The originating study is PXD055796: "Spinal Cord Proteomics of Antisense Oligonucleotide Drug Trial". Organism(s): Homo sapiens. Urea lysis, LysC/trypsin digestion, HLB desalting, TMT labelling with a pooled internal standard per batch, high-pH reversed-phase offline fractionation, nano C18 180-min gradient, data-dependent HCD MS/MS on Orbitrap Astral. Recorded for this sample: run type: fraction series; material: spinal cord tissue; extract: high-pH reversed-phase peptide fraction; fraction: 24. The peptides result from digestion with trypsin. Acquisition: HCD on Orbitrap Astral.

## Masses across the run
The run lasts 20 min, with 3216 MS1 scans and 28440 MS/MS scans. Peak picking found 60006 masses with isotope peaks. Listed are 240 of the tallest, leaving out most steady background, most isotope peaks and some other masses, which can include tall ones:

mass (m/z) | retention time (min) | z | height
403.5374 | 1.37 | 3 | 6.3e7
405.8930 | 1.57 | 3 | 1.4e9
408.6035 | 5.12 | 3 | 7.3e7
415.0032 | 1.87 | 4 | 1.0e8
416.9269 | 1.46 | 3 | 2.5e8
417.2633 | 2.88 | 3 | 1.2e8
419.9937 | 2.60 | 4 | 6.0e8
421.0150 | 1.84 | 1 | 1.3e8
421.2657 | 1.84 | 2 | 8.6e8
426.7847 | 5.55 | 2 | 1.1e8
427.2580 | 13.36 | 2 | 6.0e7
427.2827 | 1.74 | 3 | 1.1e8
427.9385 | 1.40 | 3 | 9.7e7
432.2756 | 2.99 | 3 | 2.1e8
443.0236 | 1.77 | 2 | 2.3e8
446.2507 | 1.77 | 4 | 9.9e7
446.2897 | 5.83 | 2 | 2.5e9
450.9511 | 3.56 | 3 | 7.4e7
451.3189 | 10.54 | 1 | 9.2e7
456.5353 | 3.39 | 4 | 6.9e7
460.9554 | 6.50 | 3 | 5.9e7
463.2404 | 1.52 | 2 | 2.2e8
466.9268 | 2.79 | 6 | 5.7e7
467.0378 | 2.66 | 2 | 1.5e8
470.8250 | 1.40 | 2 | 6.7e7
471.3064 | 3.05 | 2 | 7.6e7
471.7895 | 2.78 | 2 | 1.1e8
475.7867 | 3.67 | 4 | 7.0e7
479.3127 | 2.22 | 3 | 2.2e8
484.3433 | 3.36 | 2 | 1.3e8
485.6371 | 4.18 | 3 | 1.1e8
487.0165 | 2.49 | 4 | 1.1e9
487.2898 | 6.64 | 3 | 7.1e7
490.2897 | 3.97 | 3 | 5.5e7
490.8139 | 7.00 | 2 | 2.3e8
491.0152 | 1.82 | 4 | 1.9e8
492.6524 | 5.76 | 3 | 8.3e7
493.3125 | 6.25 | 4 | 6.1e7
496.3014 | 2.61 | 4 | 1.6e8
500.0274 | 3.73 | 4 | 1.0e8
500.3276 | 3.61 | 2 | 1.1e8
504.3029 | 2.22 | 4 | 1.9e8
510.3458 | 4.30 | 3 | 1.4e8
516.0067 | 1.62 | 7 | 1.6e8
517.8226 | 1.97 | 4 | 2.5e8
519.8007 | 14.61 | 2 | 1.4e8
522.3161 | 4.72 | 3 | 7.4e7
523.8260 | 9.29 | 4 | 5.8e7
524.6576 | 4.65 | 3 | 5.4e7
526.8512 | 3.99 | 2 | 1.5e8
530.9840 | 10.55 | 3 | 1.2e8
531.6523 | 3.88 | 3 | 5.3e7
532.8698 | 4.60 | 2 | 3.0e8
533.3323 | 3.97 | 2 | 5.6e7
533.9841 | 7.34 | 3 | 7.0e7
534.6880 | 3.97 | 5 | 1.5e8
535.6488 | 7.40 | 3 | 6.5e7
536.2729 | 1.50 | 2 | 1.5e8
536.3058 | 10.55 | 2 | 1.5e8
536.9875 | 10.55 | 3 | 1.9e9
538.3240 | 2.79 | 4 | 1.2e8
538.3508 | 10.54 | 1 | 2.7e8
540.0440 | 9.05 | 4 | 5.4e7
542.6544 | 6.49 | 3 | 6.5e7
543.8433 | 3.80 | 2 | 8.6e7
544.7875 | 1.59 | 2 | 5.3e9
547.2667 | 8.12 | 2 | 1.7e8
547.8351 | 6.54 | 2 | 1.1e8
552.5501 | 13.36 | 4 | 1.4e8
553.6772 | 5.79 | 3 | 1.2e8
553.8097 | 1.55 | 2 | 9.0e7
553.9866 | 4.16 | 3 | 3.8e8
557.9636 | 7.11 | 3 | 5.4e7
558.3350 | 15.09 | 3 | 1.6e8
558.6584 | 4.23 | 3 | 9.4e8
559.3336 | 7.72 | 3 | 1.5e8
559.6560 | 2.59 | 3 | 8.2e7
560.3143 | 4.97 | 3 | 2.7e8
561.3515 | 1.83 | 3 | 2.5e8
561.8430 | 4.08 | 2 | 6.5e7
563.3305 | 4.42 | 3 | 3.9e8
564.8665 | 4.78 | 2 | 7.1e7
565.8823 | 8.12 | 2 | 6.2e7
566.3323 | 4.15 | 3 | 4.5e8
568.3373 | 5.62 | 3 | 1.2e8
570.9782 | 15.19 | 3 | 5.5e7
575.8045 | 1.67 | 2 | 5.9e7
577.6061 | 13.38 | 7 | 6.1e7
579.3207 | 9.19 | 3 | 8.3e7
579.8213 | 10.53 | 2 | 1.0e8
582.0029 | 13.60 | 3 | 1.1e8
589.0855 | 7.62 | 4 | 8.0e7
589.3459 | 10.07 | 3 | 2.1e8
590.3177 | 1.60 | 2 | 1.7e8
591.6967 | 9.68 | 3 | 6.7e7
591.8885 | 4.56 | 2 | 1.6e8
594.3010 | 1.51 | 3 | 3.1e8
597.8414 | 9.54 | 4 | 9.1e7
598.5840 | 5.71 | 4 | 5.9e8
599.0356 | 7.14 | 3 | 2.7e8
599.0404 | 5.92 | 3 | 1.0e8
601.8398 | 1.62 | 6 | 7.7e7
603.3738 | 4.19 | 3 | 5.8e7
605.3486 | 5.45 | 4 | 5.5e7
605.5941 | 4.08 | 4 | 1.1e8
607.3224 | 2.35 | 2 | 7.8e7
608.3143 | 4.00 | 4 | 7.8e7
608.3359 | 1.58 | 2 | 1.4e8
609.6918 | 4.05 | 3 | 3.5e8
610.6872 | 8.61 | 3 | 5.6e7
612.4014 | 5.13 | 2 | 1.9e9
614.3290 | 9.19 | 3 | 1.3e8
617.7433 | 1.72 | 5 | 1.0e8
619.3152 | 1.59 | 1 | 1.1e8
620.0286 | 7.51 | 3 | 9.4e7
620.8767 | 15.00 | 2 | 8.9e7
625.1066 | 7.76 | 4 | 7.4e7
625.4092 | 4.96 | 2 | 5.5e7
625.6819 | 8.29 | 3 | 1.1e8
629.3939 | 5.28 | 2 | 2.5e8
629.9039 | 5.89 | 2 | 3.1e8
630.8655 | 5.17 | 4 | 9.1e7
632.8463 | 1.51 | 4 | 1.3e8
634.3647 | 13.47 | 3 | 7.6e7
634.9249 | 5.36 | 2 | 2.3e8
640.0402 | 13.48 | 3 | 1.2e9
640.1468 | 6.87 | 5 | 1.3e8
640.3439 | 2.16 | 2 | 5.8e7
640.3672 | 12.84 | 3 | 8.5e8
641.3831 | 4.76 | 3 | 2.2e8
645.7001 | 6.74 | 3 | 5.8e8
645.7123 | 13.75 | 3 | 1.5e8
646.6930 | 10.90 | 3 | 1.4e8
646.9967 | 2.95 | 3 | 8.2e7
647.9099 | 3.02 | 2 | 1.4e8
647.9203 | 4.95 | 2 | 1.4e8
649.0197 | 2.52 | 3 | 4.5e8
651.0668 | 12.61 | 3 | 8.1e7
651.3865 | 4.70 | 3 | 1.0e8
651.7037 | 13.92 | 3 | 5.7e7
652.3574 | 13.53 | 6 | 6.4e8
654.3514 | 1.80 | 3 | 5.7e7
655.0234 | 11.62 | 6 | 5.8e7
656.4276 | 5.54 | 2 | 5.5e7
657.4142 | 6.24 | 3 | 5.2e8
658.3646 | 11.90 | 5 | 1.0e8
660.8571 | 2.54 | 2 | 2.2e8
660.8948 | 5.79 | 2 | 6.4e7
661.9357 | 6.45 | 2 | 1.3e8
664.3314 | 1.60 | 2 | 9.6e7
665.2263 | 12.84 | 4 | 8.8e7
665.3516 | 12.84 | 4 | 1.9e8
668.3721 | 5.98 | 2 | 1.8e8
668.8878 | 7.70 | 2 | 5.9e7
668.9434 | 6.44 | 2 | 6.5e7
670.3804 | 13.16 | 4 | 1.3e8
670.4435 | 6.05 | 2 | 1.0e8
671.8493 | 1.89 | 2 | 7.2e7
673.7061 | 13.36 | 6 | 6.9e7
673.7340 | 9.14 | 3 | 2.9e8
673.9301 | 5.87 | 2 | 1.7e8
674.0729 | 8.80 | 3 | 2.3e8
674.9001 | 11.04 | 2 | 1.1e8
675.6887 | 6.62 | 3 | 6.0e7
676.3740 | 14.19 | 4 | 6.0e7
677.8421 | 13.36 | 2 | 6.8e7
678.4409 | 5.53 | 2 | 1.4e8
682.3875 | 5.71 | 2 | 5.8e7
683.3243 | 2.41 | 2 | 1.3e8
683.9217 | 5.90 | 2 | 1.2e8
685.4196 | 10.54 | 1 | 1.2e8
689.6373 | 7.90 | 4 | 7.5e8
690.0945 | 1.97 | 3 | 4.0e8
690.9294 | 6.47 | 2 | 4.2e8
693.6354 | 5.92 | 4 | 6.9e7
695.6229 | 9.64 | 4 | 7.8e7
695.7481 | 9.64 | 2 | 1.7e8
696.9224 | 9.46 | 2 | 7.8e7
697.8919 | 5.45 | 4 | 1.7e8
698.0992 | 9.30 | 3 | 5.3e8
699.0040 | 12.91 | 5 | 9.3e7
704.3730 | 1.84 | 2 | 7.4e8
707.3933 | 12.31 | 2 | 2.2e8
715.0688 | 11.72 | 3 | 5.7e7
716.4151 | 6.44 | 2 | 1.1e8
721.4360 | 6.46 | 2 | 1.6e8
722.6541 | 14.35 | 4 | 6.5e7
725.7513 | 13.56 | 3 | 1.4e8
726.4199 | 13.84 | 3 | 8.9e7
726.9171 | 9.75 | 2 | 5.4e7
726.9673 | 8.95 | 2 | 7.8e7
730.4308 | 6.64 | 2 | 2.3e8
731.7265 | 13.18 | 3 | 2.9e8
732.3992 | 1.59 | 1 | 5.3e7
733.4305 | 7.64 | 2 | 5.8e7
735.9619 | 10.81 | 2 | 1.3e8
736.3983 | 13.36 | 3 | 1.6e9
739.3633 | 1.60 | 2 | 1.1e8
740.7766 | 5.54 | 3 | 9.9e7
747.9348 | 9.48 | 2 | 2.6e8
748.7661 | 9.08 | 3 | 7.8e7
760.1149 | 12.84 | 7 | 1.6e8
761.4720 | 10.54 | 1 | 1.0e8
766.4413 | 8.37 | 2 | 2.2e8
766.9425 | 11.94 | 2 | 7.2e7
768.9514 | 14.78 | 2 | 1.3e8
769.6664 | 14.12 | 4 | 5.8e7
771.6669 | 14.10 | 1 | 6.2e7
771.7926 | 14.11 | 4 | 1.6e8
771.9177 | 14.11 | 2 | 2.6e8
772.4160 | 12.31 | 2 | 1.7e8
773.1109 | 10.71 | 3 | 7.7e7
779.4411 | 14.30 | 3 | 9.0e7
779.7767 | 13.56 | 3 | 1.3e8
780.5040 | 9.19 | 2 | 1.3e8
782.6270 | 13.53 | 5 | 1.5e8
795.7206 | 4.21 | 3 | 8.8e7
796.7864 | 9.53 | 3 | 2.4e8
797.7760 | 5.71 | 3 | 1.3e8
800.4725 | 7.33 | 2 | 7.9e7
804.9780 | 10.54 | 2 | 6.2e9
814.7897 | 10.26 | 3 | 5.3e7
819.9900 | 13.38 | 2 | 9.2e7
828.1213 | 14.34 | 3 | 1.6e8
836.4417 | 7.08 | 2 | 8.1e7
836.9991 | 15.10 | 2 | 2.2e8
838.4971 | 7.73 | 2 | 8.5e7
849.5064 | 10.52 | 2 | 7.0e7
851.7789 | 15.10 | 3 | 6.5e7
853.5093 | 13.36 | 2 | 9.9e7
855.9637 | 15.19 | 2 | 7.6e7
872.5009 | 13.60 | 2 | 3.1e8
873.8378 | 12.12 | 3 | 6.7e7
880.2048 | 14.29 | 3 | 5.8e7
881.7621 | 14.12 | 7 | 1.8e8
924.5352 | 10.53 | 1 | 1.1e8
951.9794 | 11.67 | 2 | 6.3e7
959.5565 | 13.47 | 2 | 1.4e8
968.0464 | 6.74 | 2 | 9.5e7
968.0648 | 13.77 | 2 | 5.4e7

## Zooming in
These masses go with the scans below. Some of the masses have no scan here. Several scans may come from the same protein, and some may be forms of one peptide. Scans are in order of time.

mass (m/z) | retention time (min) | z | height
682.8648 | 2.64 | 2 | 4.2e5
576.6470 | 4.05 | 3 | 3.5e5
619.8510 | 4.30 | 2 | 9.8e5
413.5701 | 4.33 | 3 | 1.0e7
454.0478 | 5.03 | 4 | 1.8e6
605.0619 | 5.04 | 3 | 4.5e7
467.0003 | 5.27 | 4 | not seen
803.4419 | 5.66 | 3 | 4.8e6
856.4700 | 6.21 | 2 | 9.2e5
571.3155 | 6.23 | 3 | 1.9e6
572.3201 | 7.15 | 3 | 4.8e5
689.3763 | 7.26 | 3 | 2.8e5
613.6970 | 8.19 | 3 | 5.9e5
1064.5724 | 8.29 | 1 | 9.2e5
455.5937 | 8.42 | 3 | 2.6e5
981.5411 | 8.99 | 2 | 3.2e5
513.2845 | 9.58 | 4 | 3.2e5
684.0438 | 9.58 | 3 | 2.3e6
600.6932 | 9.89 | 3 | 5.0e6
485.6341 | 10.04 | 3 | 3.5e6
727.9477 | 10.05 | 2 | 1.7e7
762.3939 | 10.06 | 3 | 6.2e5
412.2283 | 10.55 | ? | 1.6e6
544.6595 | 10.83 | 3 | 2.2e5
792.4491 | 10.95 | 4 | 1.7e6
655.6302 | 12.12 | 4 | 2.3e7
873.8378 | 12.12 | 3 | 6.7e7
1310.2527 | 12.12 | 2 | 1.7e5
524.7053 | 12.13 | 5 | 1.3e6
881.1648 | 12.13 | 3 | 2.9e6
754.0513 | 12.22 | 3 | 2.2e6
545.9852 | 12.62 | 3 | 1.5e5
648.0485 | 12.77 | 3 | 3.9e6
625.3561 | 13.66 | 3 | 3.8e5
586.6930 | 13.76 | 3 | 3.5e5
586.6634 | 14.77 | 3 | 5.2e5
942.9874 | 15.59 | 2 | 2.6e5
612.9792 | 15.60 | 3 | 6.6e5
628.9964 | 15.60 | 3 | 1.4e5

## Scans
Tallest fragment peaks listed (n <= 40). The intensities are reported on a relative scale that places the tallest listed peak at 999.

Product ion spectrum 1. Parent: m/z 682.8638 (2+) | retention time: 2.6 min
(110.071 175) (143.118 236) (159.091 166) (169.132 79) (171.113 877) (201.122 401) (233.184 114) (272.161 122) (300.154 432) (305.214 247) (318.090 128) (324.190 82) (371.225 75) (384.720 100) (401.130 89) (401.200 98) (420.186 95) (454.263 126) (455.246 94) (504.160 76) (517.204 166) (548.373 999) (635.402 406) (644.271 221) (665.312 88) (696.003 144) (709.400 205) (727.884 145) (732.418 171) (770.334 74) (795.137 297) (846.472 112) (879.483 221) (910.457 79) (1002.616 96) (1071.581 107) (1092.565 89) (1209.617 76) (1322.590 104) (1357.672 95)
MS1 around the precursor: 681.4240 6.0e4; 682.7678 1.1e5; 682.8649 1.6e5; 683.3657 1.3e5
Matched peaks: y2 548.37; y3 635.40; b2 171.11; b3 300.15; y4-18 732.42; a2 143.12; a3 272.16; VT internal 201.12; DDS internal 318.09; tag ion 305.21
Ranked matches:
1) GLEVTDDSPK[TMTpro] (prob. 0.45)
Source protein: Alanine--tRNA ligase, cytoplasmic (AARS1, P49588), if the peptide is right

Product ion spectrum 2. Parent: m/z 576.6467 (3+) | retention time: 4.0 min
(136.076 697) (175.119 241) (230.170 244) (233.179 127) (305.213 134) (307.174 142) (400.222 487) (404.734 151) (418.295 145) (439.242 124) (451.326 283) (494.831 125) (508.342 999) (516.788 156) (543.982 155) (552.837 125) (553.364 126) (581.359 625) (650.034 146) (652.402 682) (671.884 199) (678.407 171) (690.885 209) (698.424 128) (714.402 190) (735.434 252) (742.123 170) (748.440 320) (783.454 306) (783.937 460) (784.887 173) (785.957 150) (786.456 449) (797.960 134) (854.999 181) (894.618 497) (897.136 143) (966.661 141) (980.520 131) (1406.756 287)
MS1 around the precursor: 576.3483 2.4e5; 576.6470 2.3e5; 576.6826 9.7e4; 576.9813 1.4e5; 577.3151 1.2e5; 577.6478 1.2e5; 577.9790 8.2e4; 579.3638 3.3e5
Matched peaks: y1 451.33; y2 508.34; b1 418.30; b2 581.36; b3 652.40; b4-64 735.43; a2 553.36; Y immonium 136.08; tag ion 305.21
Ranked matches:
1) [TMTpro]-IYAM[Oxidation]GGGSYGK[TMTpro] (prob. 0.98)
Source protein: Gigaxonin (GAN, Q9H2C0)

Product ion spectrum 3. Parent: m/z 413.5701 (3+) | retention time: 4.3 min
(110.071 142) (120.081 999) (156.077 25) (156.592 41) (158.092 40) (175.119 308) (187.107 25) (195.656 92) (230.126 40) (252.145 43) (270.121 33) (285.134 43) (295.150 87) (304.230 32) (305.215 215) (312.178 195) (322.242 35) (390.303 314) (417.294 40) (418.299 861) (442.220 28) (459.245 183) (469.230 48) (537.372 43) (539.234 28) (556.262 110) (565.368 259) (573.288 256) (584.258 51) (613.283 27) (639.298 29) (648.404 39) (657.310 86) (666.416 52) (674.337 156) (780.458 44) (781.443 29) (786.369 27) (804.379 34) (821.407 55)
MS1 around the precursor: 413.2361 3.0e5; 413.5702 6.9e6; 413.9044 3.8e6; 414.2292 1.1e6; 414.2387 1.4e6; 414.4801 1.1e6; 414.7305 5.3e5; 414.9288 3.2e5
Matched peaks: y1 175.12; y2 312.18; y2(2+) 156.59; y3 459.25; y3(2+) 230.13; y4 573.29; y5 674.34; y6 821.41; b1 418.30; b2 565.37; b3 666.42; b4 780.46; y1-17 158.09; y2-17 295.15; y3-17 442.22; y4-17 556.26; y5-17 657.31; y6-17 804.38; b3-18 648.40; a1 390.30; a2 537.37; FH internal 285.13; H immonium 110.07; F immonium 120.08; tag ion 305.22
Ranked matches:
1) [TMTpro]-LFTNFHR (prob. 0.60)
2) [TMTpro]-IFTNFHR (prob. 0.40)
Leucine and isoleucine cannot be told apart here.
Source protein: Phosphatidylinositol transfer protein alpha isoform (PITPNA, Q00169) (or a close relative)

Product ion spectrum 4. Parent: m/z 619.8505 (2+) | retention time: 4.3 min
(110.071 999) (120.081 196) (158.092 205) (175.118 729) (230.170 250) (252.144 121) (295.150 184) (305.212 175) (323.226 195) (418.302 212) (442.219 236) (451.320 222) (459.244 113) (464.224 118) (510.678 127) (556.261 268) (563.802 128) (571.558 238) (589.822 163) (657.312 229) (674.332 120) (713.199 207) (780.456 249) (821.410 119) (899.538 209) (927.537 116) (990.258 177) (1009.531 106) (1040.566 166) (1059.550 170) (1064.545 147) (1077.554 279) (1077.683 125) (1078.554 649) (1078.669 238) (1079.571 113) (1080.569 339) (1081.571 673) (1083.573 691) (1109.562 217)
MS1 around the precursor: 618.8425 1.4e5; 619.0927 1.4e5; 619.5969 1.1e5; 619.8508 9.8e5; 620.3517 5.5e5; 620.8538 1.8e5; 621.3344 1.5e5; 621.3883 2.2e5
Matched peaks: y1 175.12; y3 459.24; y5 674.33; y6 821.41; b1 418.30; b4 780.46; b5 927.54; y1-17 158.09; y2-17 295.15; y3-17 442.22; y4-17 556.26; y5-17 657.31; H immonium 110.07; F immonium 120.08; tag ion 305.21
Ranked matches:
1) [TMTpro]-LFTNFHR (prob. 0.60)
2) [TMTpro]-IFTNFHR (prob. 0.40)
Leucine and isoleucine cannot be told apart here.
Source protein: Phosphatidylinositol transfer protein alpha isoform (PITPNA, Q00169) (or a close relative)

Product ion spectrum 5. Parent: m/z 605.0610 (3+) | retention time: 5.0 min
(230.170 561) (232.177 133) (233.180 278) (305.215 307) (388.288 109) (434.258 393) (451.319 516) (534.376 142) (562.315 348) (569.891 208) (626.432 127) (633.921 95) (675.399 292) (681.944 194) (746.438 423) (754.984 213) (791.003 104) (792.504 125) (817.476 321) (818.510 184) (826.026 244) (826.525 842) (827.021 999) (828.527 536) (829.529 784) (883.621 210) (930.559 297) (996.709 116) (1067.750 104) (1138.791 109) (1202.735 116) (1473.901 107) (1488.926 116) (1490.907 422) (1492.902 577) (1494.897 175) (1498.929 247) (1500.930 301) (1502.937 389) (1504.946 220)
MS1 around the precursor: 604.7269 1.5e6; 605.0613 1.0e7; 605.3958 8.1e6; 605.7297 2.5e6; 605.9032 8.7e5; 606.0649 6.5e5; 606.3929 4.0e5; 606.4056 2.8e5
Matched peaks: y1 451.32; y2 883.62; y3 996.71; y4 1067.75; y4(2+) 534.38; y5 1138.79; y5(2+) 569.89; y6(2+) 626.43; b1 434.26; b2 562.32; b3 675.40; b4 746.44; b5 817.48; b6 930.56; b7(2+) 681.94; tag ion 305.22
Ranked matches:
1) [TMTpro]-EQLAALK[TMTpro]K[TMTpro] (prob. 0.99)
Source protein: ATPase inhibitor, mitochondrial (ATP5IF1, Q9UII2)

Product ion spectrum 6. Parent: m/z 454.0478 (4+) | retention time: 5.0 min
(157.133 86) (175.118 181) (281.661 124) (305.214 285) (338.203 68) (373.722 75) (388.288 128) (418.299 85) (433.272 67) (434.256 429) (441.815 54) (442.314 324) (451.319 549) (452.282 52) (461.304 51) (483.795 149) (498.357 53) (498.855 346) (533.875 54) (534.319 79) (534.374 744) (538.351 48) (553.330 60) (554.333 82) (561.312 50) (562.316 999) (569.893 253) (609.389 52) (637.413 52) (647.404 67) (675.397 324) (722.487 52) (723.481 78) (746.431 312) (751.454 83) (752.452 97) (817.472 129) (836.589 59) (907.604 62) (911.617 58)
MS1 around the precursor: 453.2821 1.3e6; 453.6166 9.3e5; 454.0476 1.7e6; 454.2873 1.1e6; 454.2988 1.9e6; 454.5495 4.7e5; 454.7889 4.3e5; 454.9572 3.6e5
Same neutral mass as scan 5, in a different charge state and at about the same time. Shared peaks include that scan's b1, b2, b3, b4, b5, y1, y4(2+) and y5(2+).
Matched peaks: y1 451.32; y2(2+) 442.31; y3(2+) 498.86; y4(2+) 534.37; y5(2+) 569.89; b1 434.26; b2 562.32; b3 675.40; b4 746.43; b5 817.47; a2 534.32; a3 647.40; tag ion 305.21
Ranked matches:
1) [TMTpro]-EQLAALK[TMTpro]K[TMTpro] (prob. 0.99)
Source protein: ATPase inhibitor, mitochondrial (ATP5IF1, Q9UII2)

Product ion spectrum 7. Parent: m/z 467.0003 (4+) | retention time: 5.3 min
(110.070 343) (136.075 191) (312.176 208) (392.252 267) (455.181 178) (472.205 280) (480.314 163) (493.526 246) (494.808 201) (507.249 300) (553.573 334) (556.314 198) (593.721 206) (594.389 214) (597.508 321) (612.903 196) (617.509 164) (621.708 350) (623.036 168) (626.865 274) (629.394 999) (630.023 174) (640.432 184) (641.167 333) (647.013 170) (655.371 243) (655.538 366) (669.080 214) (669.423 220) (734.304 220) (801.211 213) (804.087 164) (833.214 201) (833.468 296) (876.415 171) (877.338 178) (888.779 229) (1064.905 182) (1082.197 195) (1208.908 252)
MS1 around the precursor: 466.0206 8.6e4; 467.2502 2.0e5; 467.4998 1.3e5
Matched peaks: y2 312.18; y3 472.21; y7 876.42; y8(2+) 507.25; b1 392.25; y3-17 455.18; H immonium 110.07; Y immonium 136.08
Ranked matches:
1) [TMTpro]-SLAYIHSFGIC[Carbamidomethyl]HR (prob. 0.90)
Source protein: Glycogen synthase kinase-3 beta (GSK3B, P49841)

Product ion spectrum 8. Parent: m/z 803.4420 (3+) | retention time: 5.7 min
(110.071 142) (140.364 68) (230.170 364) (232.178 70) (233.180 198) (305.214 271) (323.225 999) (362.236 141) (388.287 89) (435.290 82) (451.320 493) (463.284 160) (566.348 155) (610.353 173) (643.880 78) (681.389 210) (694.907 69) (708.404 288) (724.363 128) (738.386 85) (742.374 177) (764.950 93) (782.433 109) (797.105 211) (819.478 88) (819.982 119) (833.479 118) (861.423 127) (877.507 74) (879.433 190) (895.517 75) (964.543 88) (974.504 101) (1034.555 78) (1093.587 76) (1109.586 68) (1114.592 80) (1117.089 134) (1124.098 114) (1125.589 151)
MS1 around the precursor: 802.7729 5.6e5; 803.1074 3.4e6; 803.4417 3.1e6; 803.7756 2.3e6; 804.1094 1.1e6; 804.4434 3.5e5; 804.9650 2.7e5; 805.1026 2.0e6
Matched peaks: y9(2+) 708.40; y10(2+) 764.95; b1 362.24; b6 879.43; b15(2+) 1117.09; b6-18 861.42; b7-18 974.50; prec-18(3+) 797.11; tag ion 305.21
Ranked matches:
1) [TMTpro]-GNMNSAISVTMRSFK[TMTpro]R picked at isotope +1 (prob. 0.65)
Source protein: Dedicator of cytokinesis protein 9 (DOCK9, Q9BZ29), if the peptide is right

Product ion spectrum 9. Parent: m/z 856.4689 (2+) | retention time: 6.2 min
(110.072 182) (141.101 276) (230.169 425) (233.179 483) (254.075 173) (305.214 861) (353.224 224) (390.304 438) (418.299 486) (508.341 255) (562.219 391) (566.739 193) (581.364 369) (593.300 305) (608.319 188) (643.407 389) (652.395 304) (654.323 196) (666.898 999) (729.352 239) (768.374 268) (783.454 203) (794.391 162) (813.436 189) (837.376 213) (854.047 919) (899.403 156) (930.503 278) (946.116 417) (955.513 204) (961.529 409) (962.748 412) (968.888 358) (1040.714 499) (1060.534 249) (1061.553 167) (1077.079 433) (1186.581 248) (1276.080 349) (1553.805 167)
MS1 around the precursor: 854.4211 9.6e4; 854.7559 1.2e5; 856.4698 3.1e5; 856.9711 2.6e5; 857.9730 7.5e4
Compared with scan 2, this peptide measures about 16.00 Da lighter. Shared peaks include that scan's b1, b2, b3 and y2.
Matched peaks: y2 508.34; y8 1060.53; b1 418.30; b2 581.36; b3 652.40; b4 783.45; b9-18 1186.58; a1 390.30; tag ion 305.21
Ranked matches:
1) [TMTpro]-IYAMGGGSYGK[TMTpro] (prob. 0.99)
Source protein: Gigaxonin (GAN, Q9H2C0)

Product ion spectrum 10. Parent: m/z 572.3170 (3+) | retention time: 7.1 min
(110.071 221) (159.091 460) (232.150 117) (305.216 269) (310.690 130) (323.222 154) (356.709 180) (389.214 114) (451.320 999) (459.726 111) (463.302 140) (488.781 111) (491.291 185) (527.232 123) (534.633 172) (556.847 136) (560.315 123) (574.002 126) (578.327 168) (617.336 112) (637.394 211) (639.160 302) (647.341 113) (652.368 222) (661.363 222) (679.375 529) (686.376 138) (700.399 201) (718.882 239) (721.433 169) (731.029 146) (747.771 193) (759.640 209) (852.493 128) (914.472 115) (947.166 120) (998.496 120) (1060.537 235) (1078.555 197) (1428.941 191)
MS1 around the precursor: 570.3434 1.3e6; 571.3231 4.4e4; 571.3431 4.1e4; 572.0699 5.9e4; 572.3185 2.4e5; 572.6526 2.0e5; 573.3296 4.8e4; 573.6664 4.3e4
Matched peaks: y1 451.32; y2 637.39; y5 852.49; b1 491.29; b2 578.33; b3 679.38; b8 1078.56; y2-17(2+) 310.69; b2-18 560.32; b3-18 661.36; b8-18 1060.54; a1 463.30; W immonium 159.09; tag ion 305.22
Ranked matches:
1) [TMTpro]-WSTPSGASWK[TMTpro] (prob. 0.99)
Source protein: Peroxisomal bifunctional enzyme (EHHADH, Q08426)

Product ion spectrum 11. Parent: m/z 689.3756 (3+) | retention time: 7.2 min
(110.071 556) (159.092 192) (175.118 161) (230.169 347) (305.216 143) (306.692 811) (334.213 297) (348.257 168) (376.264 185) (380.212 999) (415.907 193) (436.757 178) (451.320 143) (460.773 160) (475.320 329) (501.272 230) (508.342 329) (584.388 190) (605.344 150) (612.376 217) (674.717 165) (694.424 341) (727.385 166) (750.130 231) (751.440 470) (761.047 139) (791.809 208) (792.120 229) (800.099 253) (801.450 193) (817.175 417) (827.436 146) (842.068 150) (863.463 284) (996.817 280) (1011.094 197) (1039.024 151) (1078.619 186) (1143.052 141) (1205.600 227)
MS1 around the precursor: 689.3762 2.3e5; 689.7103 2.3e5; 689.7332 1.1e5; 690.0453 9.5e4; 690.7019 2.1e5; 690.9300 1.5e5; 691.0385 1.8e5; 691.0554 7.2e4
Matched peaks: y1 451.32; y2 508.34; y3 694.42; y4 751.44; b2 475.32; b3 612.38; b3(2+) 306.69; b4(2+) 380.21; b5(2+) 436.76; b6(2+) 501.27; a3 584.39; H immonium 110.07; W immonium 159.09; tag ion 305.22
Ranked matches:
1) [TMTpro]-VAHM[Oxidation]IEWQGWGK[TMTpro] (prob. 0.99)
Source protein: Protein FAM131B (FAM131B, Q86XD5)

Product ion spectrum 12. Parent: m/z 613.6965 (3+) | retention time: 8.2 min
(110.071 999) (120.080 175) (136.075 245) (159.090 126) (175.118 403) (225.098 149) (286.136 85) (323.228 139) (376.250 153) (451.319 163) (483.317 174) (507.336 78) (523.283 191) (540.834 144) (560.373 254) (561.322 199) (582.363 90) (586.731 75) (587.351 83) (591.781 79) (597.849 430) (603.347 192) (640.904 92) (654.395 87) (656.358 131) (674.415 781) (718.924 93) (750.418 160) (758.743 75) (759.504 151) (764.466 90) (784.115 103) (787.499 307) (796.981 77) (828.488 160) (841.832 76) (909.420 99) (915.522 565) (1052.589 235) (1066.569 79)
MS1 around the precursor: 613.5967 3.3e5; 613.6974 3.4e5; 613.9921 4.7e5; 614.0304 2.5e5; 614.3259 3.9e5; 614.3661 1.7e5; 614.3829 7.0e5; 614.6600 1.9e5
Matched peaks: y1 175.12; y5 587.35; y7 828.49; y8 915.52; y9 1052.59; b1 376.25; b3 560.37; b4 674.42; b5 787.50; b8-18(2+) 561.32; a5 759.50; HS internal 225.10; H immonium 110.07
Ranked matches:
1) [TMTpro]-ALANIHSQLLGLER (prob. 0.99)
Source protein: Protein tweety homolog 1 (TTYH1, Q9H313)

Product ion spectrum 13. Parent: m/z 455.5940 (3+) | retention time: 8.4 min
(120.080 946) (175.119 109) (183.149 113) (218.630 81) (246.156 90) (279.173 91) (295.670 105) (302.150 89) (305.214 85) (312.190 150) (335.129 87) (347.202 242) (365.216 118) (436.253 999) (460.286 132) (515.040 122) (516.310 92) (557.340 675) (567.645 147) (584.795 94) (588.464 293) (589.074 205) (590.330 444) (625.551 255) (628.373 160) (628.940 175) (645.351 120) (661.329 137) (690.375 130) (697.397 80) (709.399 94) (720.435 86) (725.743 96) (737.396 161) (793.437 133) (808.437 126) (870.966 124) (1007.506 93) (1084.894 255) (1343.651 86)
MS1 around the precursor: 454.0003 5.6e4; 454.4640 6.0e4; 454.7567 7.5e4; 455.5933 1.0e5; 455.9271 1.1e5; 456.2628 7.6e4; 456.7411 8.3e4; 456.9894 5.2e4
Matched peaks: y1 175.12; y2 246.16; y3 347.20; y4 460.29; y5 557.34; y5(2+) 279.17; y6 628.37; b1 436.25; b3 590.33; b4 737.40; b5 808.44; a4 709.40; PGF internal 302.15; PLT internal 312.19; F immonium 120.08; tag ion 305.21
Ranked matches:
1) [TMTpro]-MPGFAPLTAR (prob. 0.99)
Source protein: Tubulin beta-3 chain (TUBB3, Q13509)

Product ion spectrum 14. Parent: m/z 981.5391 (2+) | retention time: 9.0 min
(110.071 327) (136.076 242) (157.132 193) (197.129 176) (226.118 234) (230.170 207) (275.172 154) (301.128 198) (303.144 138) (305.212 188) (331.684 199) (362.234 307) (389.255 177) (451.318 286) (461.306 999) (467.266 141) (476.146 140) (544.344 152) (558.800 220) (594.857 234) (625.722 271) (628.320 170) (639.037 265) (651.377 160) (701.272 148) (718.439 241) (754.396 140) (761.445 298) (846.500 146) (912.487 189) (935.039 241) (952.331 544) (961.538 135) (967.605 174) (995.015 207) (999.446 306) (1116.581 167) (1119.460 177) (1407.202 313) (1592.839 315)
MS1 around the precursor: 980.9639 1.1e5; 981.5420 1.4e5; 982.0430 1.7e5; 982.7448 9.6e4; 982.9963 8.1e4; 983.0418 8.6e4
Matched peaks: y1 451.32; y7 1116.58; y7(2+) 558.80; b1 362.23; b2 461.31; b5 718.44; b6 846.50; tag ion 305.21
Ranked matches:
1) [TMTpro]-GVVSAQC[Carbamidomethyl]PFGGFK[TMTpro] (prob. 0.55)
Source protein: Aldehyde dehydrogenase 1A1 (ALDH1A1, P00352), if the peptide is right

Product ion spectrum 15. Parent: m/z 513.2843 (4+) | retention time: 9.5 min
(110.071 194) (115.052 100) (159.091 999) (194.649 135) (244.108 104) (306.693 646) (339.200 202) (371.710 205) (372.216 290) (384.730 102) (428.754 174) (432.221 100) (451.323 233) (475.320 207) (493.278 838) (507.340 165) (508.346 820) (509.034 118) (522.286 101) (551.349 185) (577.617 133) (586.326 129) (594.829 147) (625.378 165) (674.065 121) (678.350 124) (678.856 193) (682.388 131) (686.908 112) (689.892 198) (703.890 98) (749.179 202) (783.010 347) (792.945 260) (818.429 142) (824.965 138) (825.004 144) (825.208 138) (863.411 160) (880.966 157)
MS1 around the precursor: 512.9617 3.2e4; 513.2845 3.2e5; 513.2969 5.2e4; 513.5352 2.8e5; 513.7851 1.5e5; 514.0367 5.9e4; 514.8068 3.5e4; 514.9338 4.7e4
Compared with scan 11, the neutral mass is about 16.00 Da lighter. Shared peaks include that scan's b2, b3(2+), y1 and y2. Shifted by that mass, divided by the ion's charge: scan 11's b4(2+) to 372.22, b5(2+) to 428.75, b6(2+) to 493.28.
Matched peaks: y1 451.32; y2 508.35; b2 475.32; b3(2+) 306.69; b4(2+) 372.22; b5(2+) 428.75; b6(2+) 493.28; b7(2+) 586.33; b9(2+) 678.86; y3-17(2+) 339.20; prec-17(4+) 509.03; GW internal 244.11; H immonium 110.07; W immonium 159.09
Ranked matches:
1) [TMTpro]-VAHMIEWQGWGK[TMTpro] (prob. 0.99)
Source protein: Protein FAM131B (FAM131B, Q86XD5)

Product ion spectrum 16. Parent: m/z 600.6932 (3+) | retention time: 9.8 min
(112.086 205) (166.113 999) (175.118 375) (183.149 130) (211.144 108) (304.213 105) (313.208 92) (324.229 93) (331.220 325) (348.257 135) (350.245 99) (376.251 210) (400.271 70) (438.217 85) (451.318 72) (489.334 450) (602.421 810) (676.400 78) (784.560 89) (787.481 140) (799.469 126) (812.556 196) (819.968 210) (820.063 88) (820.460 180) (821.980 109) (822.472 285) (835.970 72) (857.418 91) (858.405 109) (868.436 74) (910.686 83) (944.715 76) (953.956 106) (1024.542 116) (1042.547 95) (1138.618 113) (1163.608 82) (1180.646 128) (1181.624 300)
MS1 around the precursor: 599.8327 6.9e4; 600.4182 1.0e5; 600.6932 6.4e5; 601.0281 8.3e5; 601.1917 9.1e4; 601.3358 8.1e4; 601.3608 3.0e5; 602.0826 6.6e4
Matched peaks: y1 175.12; y2 331.22; y2(2+) 166.11; y7(2+) 438.22; b1 376.25; b2 489.33; b3 602.42; b5 812.56; y2-18 313.21; y7-18 857.42; y7-17 858.41; y10-18 1180.65; y10-17 1181.62; a1 348.26; a5 784.56; LP-28 internal 183.15; LP internal 211.14; LLP internal 324.23; R-17 immonium 112.09
Ranked matches:
1) [TMTpro]-ALLPLLQAETDRR (prob. 0.99)
Source protein: NADH dehydrogenase [ubiquinone] 1 alpha subcomplex subunit 13 (NDUFA13, Q9P0J0)

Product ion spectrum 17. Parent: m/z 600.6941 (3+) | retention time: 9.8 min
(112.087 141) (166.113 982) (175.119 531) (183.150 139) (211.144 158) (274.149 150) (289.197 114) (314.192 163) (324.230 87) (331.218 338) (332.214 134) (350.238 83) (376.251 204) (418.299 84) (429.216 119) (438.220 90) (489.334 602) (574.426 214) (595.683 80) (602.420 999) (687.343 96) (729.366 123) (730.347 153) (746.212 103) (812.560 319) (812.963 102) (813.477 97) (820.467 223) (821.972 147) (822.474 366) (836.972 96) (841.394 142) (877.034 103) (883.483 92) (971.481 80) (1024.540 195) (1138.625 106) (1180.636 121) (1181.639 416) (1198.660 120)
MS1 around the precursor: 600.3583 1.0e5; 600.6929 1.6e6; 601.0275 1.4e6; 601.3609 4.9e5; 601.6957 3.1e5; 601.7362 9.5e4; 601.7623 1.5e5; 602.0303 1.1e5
The same precursor as scan 16 and at about the same time. The peaks in common include that scan's b1, b2, b3, b5, y1, y2, y2(2+) and y7(2+).
Matched peaks: y1 175.12; y2 331.22; y2(2+) 166.11; y4(2+) 274.15; y7(2+) 438.22; y10 1198.66; b1 376.25; b2 489.33; b3 602.42; b5 812.56; b12(2+) 813.48; y2-17 314.19; y3-17 429.22; y6-18 729.37; y6-17 730.35; y8-17 971.48; y10-18 1180.64; y10-17 1181.64; a3 574.43; LP-28 internal 183.15; LP internal 211.14; LLP internal 324.23; R-17 immonium 112.09
Ranked matches:
1) [TMTpro]-ALLPLLQAETDRR (prob. 0.99)
Source protein: NADH dehydrogenase [ubiquinone] 1 alpha subcomplex subunit 13 (NDUFA13, Q9P0J0)

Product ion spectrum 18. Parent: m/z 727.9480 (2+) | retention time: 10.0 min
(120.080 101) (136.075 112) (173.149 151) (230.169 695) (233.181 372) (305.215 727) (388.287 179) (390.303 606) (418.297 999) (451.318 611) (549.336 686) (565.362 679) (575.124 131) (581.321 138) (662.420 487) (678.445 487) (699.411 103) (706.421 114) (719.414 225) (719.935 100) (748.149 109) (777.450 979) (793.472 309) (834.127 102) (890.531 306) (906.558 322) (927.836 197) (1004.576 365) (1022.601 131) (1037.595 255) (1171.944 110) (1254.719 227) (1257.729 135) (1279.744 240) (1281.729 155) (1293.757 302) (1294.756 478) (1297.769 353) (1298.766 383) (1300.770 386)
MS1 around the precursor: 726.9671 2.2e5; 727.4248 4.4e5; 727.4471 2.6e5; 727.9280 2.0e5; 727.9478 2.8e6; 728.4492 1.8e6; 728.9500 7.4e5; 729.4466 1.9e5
Matched peaks: y1 451.32; y2 565.36; y3 678.45; y4 793.47; y5 906.56; y6 1037.60; b1 418.30; b2 549.34; b3 662.42; b4 777.45; b5 890.53; b6 1004.58; a1 390.30; tag ion 305.22
Ranked matches:
1) [TMTpro]-LMLDLNK[TMTpro] (prob. 0.99)
Source protein: Trifunctional enzyme subunit beta, mitochondrial (HADHB, P55084)

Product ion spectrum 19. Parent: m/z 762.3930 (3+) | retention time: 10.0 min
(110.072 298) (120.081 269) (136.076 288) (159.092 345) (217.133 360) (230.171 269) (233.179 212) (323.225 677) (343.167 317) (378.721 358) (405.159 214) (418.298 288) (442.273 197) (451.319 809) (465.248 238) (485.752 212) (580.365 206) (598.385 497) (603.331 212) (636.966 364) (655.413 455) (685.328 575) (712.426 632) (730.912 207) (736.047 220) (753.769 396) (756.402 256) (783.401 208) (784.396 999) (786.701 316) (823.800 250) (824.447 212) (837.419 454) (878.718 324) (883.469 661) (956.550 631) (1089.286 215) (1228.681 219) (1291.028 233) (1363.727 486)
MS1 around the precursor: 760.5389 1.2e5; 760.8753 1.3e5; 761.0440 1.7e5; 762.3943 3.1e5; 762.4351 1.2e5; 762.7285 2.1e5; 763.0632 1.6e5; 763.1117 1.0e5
Matched peaks: y1 451.32; y2 598.39; y3 655.41; y4 712.43; y6 956.55; b1 465.25; b3 685.33; b4 784.40; b5 883.47; prec-18(3+) 756.40; C[Carbamidomethyl]PF internal 405.16; F immonium 120.08; Y immonium 136.08
Ranked matches:
1) [TMTpro]-C[Carbamidomethyl]YGVVSAQC[Carbamidomethyl]PFGGFK[TMTpro] (prob. 0.99)
Source protein: Aldehyde dehydrogenase 1A1 (ALDH1A1, P00352)

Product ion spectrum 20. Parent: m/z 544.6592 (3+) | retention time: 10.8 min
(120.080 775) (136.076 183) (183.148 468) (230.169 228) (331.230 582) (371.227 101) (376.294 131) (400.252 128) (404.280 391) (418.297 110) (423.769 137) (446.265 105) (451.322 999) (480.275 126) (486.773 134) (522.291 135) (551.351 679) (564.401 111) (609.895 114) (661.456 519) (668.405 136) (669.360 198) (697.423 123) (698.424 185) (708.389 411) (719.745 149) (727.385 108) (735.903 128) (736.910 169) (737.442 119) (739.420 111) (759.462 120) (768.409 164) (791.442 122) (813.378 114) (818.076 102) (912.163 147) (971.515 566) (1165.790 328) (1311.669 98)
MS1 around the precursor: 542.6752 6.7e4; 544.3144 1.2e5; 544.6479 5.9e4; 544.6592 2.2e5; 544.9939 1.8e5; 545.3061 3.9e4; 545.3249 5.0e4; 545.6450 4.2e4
Matched peaks: y1 451.32; y2 564.40; y3 661.46; y3(2+) 331.23; b1 404.28; b2 551.35; b3 698.42; b6 971.52; y4-17 759.46; a1 376.29; F immonium 120.08
Ranked matches:
1) [TMTpro]-VFFASDPIK[TMTpro] (prob. 0.99)
Source protein: Ethanolamine-phosphate phospho-lyase (ETNPPL, Q8TBG4)

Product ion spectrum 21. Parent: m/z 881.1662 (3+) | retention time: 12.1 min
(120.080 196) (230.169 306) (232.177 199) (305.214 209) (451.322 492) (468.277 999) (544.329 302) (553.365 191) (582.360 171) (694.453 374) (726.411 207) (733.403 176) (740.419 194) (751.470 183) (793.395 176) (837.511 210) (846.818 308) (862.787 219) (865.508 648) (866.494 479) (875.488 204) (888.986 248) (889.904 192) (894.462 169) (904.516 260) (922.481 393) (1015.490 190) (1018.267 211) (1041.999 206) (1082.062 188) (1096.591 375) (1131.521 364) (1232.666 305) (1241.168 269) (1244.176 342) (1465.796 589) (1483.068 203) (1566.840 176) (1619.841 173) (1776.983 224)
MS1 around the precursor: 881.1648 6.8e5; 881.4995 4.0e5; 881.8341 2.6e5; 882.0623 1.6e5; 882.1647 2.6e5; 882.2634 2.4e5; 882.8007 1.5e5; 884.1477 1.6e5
Matched peaks: y1 451.32; y11 1465.80; y11(2+) 733.40; y12 1566.84; y14 1776.98; y14(2+) 888.99; b1 468.28; b3 694.45; b4 751.47; b5 865.51; a2 553.37; a5 837.51; prec-17(3+) 875.49; tag ion 305.21
Ranked matches:
1) [TMTpro]-YILGNPLTPGVTQGPQIDK[TMTpro], carrying a sodium ion in place of a proton (+21.982 Da) at an undetermined site (prob. 0.40)
Source protein: Aldehyde dehydrogenase 1A1 (ALDH1A1, P00352), if the peptide is right

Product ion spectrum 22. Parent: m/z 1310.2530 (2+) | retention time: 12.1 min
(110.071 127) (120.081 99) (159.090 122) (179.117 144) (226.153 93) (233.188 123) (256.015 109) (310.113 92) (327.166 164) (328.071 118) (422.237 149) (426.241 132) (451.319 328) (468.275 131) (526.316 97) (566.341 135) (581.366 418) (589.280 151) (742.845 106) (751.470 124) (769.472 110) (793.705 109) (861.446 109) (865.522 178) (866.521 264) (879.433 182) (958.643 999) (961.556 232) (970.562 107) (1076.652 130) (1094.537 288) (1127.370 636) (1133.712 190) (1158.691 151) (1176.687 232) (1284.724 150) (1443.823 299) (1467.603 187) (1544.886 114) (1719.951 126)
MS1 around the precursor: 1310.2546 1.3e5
Matched peaks: y1 451.32; y2 566.34; y6 961.56; y11 1443.82; y12 1544.89; b1 468.28; b2 581.37; b4 751.47; b5 865.52; b8 1176.69; b8-18 1158.69
Ranked matches:
1) [TMTpro]-YILGNPLTPGVTQGPQIDK[TMTpro] (prob. 0.99)
Source protein: Aldehyde dehydrogenase 1A1 (ALDH1A1, P00352)

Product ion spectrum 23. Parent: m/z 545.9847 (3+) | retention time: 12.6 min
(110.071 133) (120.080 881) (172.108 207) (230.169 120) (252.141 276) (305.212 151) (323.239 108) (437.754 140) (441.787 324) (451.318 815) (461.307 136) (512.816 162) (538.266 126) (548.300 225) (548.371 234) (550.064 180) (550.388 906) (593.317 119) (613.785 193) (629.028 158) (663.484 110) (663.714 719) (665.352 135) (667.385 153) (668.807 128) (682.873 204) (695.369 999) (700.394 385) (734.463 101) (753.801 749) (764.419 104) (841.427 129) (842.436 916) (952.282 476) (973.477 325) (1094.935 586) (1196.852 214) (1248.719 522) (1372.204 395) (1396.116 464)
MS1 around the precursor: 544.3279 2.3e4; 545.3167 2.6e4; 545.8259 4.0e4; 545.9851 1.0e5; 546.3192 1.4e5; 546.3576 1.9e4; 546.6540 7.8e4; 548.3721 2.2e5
Matched peaks: y1 451.32; y2 550.39; b2 548.30; b3 695.37; b4 842.44; b5 973.48; F immonium 120.08; tag ion 305.21
Ranked matches:
1) [TMTpro]-NEFFMLVK[TMTpro] (prob. 0.99)
Source protein: Putative rhophilin-2-like protein RHPN2P1 (RHPN2P1, A8MT19) (or a close relative)

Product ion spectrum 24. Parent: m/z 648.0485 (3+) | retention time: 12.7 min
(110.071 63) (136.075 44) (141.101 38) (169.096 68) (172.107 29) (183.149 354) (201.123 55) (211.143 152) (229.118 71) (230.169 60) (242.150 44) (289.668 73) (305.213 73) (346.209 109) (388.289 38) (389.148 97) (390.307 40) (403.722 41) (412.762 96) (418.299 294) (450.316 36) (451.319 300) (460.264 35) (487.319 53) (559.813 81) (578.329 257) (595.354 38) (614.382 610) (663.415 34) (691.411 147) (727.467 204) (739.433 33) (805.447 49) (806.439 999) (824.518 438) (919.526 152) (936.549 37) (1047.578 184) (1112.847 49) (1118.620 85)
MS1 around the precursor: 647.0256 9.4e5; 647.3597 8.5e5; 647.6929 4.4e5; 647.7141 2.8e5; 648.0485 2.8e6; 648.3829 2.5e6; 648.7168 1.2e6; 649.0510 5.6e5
Matched peaks: y1 451.32; y2 614.38; y3 727.47; y4 824.52; y4(2+) 412.76; b1 418.30; b2 578.33; b3 691.41; b4 806.44; b5 919.53; b6 1047.58; b7 1118.62; a1 390.31; a3 663.42; AP-28 internal 141.10; AP internal 169.10; PL-28 internal 183.15; LD-28 internal 201.12; PL internal 211.14; LD internal 229.12; LQ internal 242.15; C[Carbamidomethyl]LD internal 389.15; Y immonium 136.08; tag ion 305.21
Ranked matches:
1) [TMTpro]-IC[Carbamidomethyl]LDLQAPLYK[TMTpro] (prob. 0.99)
Source protein: Platelet factor 4 (PF4, P02776)

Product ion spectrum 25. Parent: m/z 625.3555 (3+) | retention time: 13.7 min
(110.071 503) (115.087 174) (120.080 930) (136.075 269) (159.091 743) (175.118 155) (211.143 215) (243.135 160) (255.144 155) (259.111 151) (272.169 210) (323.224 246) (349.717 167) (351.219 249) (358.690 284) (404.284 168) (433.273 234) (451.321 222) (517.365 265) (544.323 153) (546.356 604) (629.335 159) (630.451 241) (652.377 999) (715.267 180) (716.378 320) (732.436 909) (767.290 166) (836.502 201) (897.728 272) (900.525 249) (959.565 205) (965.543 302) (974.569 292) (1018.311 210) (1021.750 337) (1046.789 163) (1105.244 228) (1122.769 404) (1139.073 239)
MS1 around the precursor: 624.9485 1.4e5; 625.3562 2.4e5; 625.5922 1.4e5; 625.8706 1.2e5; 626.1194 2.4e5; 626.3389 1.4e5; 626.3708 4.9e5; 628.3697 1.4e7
Matched peaks: y1 175.12; y2 272.17; y6 716.38; y6(2+) 358.69; b1 433.27; b2 546.36; b3 732.44; b5 974.57; y2-17 255.14; y6-64 652.38; y8-64 836.50; y9-64 965.54; W immonium 159.09
Ranked matches:
1) [TMTpro]-QLWIELAPLSM[Oxidation]PR (prob. 0.99)
Source protein: Gigaxonin (GAN, Q9H2C0)

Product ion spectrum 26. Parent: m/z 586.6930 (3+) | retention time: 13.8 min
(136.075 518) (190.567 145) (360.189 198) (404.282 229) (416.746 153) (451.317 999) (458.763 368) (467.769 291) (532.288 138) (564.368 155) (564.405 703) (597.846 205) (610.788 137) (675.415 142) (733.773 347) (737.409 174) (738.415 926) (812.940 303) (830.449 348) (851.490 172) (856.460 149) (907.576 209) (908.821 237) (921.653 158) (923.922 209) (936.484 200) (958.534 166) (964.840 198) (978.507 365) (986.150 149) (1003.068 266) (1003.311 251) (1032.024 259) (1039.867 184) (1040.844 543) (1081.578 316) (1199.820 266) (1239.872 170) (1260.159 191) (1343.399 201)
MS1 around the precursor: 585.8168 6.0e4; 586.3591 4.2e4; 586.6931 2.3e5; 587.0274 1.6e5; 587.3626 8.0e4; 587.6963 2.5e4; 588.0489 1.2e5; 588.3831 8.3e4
Matched peaks: y1 451.32; y2 564.41; y5 907.58; b1 404.28; b4 738.42; b5 851.49; b7 1081.58; Y immonium 136.08
Ranked matches:
1) [TMTpro]-VGNYLTELLK[TMTpro] (prob. 0.99)
Source protein: Ethanolamine-phosphate phospho-lyase (ETNPPL, Q8TBG4)

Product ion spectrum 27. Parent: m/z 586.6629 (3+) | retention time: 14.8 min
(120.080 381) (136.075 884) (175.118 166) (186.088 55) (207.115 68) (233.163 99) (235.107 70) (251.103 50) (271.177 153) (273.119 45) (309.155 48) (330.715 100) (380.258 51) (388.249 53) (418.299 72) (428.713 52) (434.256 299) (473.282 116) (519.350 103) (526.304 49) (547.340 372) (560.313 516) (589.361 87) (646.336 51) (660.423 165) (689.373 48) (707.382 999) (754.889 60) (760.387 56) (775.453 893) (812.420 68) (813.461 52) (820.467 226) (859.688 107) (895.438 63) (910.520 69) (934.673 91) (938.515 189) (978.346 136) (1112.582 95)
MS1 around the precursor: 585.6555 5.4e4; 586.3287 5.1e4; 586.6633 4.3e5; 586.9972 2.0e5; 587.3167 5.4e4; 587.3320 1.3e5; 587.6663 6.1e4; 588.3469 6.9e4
Matched peaks: y1 175.12; y4 473.28; y5 560.31; y6 707.38; y7 820.47; b1 434.26; b2 547.34; b3 660.42; b4 775.45; b5 938.52; y2-17 271.18; y6-18 689.37; a2 519.35; a5 910.52; GQ internal 186.09; FS internal 235.11; SGQ internal 273.12; F immonium 120.08; Y immonium 136.08
Ranked matches:
1) [TMTpro]-EILDYIFSGQIR (prob. 0.99)
Source protein: Gigaxonin (GAN, Q9H2C0)

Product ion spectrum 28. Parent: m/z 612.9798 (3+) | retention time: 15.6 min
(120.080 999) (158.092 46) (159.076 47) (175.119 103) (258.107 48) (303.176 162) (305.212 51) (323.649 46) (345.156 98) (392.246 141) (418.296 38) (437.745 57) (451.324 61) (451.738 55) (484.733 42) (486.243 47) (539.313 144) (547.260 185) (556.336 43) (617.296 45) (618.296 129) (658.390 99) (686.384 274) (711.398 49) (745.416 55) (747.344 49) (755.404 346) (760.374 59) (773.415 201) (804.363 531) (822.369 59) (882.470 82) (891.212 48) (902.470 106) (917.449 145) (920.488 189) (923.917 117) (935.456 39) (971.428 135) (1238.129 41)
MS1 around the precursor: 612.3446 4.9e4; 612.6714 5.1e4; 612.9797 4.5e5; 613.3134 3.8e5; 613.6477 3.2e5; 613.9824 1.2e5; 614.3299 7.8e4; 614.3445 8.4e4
Matched peaks: y1 175.12; y3 303.18; y5 547.26; y6 618.30; y7 747.34; y8 804.36; y9 917.45; b1 392.25; b2 539.31; b3 686.38; b4 773.42; b5 920.49; y1-17 158.09; b4-18 755.40; b5-18 902.47; a3 658.39; a4 745.42; GEA internal 258.11; F immonium 120.08; tag ion 305.21
Ranked matches:
1) [TMTpro]-SFFSFLGEAFD[Dehydrated]GAR (prob. 0.90)
Source protein: Serum amyloid A-1 protein (SAA1, P0DJI8) (or a close relative)

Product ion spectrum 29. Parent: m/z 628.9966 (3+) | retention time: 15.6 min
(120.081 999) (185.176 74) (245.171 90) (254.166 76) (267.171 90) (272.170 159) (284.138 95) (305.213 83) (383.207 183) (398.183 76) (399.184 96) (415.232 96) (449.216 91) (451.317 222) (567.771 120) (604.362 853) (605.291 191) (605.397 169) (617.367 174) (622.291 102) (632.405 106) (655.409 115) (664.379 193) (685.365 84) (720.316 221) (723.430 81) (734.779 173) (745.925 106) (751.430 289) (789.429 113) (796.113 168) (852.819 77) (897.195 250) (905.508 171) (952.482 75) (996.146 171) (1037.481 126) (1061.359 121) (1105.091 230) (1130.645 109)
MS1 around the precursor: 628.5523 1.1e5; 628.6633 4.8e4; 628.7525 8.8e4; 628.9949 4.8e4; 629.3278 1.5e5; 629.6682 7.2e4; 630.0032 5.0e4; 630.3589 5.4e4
Matched peaks: y2 272.17; y5 605.29; y6 720.32; y9 1037.48; y10(2+) 567.77; b3 604.36; b4 751.43; b6 905.51; PGFL internal 415.23; FPGF internal 449.22; F immonium 120.08; tag ion 305.21
Ranked matches:
1) [TMTpro]-ALDFPGFLDMMAPR (prob. 0.90)
Source protein: F-BAR and double SH3 domains protein 1 (FCHSD1, Q86WN1)

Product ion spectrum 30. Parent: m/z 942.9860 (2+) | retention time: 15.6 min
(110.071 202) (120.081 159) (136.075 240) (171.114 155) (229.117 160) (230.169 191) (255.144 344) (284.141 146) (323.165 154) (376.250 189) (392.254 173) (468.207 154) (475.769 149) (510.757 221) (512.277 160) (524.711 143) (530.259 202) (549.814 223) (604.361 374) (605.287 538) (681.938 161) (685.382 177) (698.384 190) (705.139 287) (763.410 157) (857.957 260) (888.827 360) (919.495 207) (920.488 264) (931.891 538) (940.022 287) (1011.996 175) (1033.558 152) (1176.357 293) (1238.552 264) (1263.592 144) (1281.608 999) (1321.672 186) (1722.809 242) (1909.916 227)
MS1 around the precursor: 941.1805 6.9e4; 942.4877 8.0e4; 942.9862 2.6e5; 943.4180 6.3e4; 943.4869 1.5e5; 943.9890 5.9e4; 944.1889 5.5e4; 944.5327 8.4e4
Matched peaks: y5 605.29; y11 1281.61; b1 376.25; b3 604.36; y2-17 255.14; y11-18 1263.59; PGFLD internal 530.26; F immonium 120.08
Ranked matches:
1) [TMTpro]-ALDFPGFLDMMAPR (prob. 0.60)
Source protein: F-BAR and double SH3 domains protein 1 (FCHSD1, Q86WN1), if the peptide is right

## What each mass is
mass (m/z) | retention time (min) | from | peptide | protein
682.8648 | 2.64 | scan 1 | GLEVTDDSPK[TMTpro] (only a guess) | AARS1, if the peptide is right
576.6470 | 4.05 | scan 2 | [TMTpro]-IYAM[Oxidation]GGGSYGK[TMTpro] | GAN
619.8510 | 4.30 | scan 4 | [TMTpro]-LFTNFHR (I or L uncertain) | PITPNA (or a close relative)
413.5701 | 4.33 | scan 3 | [TMTpro]-LFTNFHR (I or L uncertain) | PITPNA (or a close relative)
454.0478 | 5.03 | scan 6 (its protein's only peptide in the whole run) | [TMTpro]-EQLAALK[TMTpro]K[TMTpro] | ATP5IF1 (rests on one peptide)
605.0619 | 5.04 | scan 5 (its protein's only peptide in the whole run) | [TMTpro]-EQLAALK[TMTpro]K[TMTpro] | ATP5IF1 (rests on one peptide)
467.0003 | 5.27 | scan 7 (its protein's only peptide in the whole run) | [TMTpro]-SLAYIHSFGIC[Carbamidomethyl]HR | GSK3B (rests on one peptide)
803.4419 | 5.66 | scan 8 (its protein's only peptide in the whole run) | [TMTpro]-GNMNSAISVTMRSFK[TMTpro]R picked at isotope +1 (uncertain) | DOCK9, if the peptide is right (rests on one peptide)
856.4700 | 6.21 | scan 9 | [TMTpro]-IYAMGGGSYGK[TMTpro] | GAN
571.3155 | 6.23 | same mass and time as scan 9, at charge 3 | [TMTpro]-IYAMGGGSYGK[TMTpro] | GAN
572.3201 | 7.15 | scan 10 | [TMTpro]-WSTPSGASWK[TMTpro] | EHHADH
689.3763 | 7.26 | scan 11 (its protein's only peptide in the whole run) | [TMTpro]-VAHM[Oxidation]IEWQGWGK[TMTpro] | FAM131B (rests on one peptide)
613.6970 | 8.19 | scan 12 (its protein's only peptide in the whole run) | [TMTpro]-ALANIHSQLLGLER | TTYH1 (rests on one peptide)
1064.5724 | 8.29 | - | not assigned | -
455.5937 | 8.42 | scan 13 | [TMTpro]-MPGFAPLTAR | TUBB3
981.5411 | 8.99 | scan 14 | [TMTpro]-GVVSAQC[Carbamidomethyl]PFGGFK[TMTpro] (uncertain) | ALDH1A1, if the peptide is right
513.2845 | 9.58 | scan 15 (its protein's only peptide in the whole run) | [TMTpro]-VAHMIEWQGWGK[TMTpro] | FAM131B (rests on one peptide)
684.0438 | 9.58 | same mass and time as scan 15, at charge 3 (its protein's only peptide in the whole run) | [TMTpro]-VAHMIEWQGWGK[TMTpro] | FAM131B (rests on one peptide)
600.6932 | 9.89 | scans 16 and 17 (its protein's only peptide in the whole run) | [TMTpro]-ALLPLLQAETDRR | NDUFA13 (rests on one peptide)
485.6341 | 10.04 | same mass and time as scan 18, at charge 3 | [TMTpro]-LMLDLNK[TMTpro] | HADHB
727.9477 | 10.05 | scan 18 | [TMTpro]-LMLDLNK[TMTpro] | HADHB
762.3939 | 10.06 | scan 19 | [TMTpro]-C[Carbamidomethyl]YGVVSAQC[Carbamidomethyl]PFGGFK[TMTpro] | ALDH1A1
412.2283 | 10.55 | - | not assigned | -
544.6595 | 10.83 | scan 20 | [TMTpro]-VFFASDPIK[TMTpro] | ETNPPL
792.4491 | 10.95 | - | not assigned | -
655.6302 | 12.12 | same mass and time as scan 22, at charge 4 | [TMTpro]-YILGNPLTPGVTQGPQIDK[TMTpro] | ALDH1A1
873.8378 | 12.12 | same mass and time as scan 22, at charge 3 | [TMTpro]-YILGNPLTPGVTQGPQIDK[TMTpro] | ALDH1A1
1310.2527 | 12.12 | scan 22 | [TMTpro]-YILGNPLTPGVTQGPQIDK[TMTpro] | ALDH1A1
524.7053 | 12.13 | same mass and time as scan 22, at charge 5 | [TMTpro]-YILGNPLTPGVTQGPQIDK[TMTpro] | ALDH1A1
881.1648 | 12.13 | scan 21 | [TMTpro]-YILGNPLTPGVTQGPQIDK[TMTpro] and a sodium ion in place of a proton (+21.982 Da), position not fixed by the fragments (only a guess) | ALDH1A1, if the peptide is right
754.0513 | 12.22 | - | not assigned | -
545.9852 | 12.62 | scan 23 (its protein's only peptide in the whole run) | [TMTpro]-NEFFMLVK[TMTpro] | RHPN2P1 (or a close relative) (rests on one peptide)
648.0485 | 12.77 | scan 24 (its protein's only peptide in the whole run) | [TMTpro]-IC[Carbamidomethyl]LDLQAPLYK[TMTpro] | PF4 (rests on one peptide)
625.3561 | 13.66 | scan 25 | [TMTpro]-QLWIELAPLSM[Oxidation]PR | GAN
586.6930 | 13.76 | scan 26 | [TMTpro]-VGNYLTELLK[TMTpro] | ETNPPL
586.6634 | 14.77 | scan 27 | [TMTpro]-EILDYIFSGQIR | GAN
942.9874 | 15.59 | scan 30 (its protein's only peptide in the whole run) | [TMTpro]-ALDFPGFLDMMAPR (uncertain) | FCHSD1, if the peptide is right (rests on one peptide)
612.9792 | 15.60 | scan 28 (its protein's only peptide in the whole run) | [TMTpro]-SFFSFLGEAFD[Dehydrated]GAR | SAA1 (or a close relative) (rests on one peptide)
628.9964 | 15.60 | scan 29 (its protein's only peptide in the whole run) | [TMTpro]-ALDFPGFLDMMAPR | FCHSD1 (rests on one peptide)

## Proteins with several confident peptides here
- Scans 2, 9, 25 and 27: 3 peptides of Gigaxonin (GAN, Q9H2C0). These scans cover residues 85-96, 304-316 and 423-433 of its 597 residues.
- Scans 19 and 22: 2 peptides of Aldehyde dehydrogenase 1A1 (ALDH1A1, P00352). These scans cover residues 330-348 and 456-470 of its 501 residues. Scans 14 and 21 may belong here too.
- Scans 20 and 26: 2 peptides of Ethanolamine-phosphate phospho-lyase (ETNPPL, Q8TBG4). These scans cover residues 24-32 and 339-348 of its 499 residues.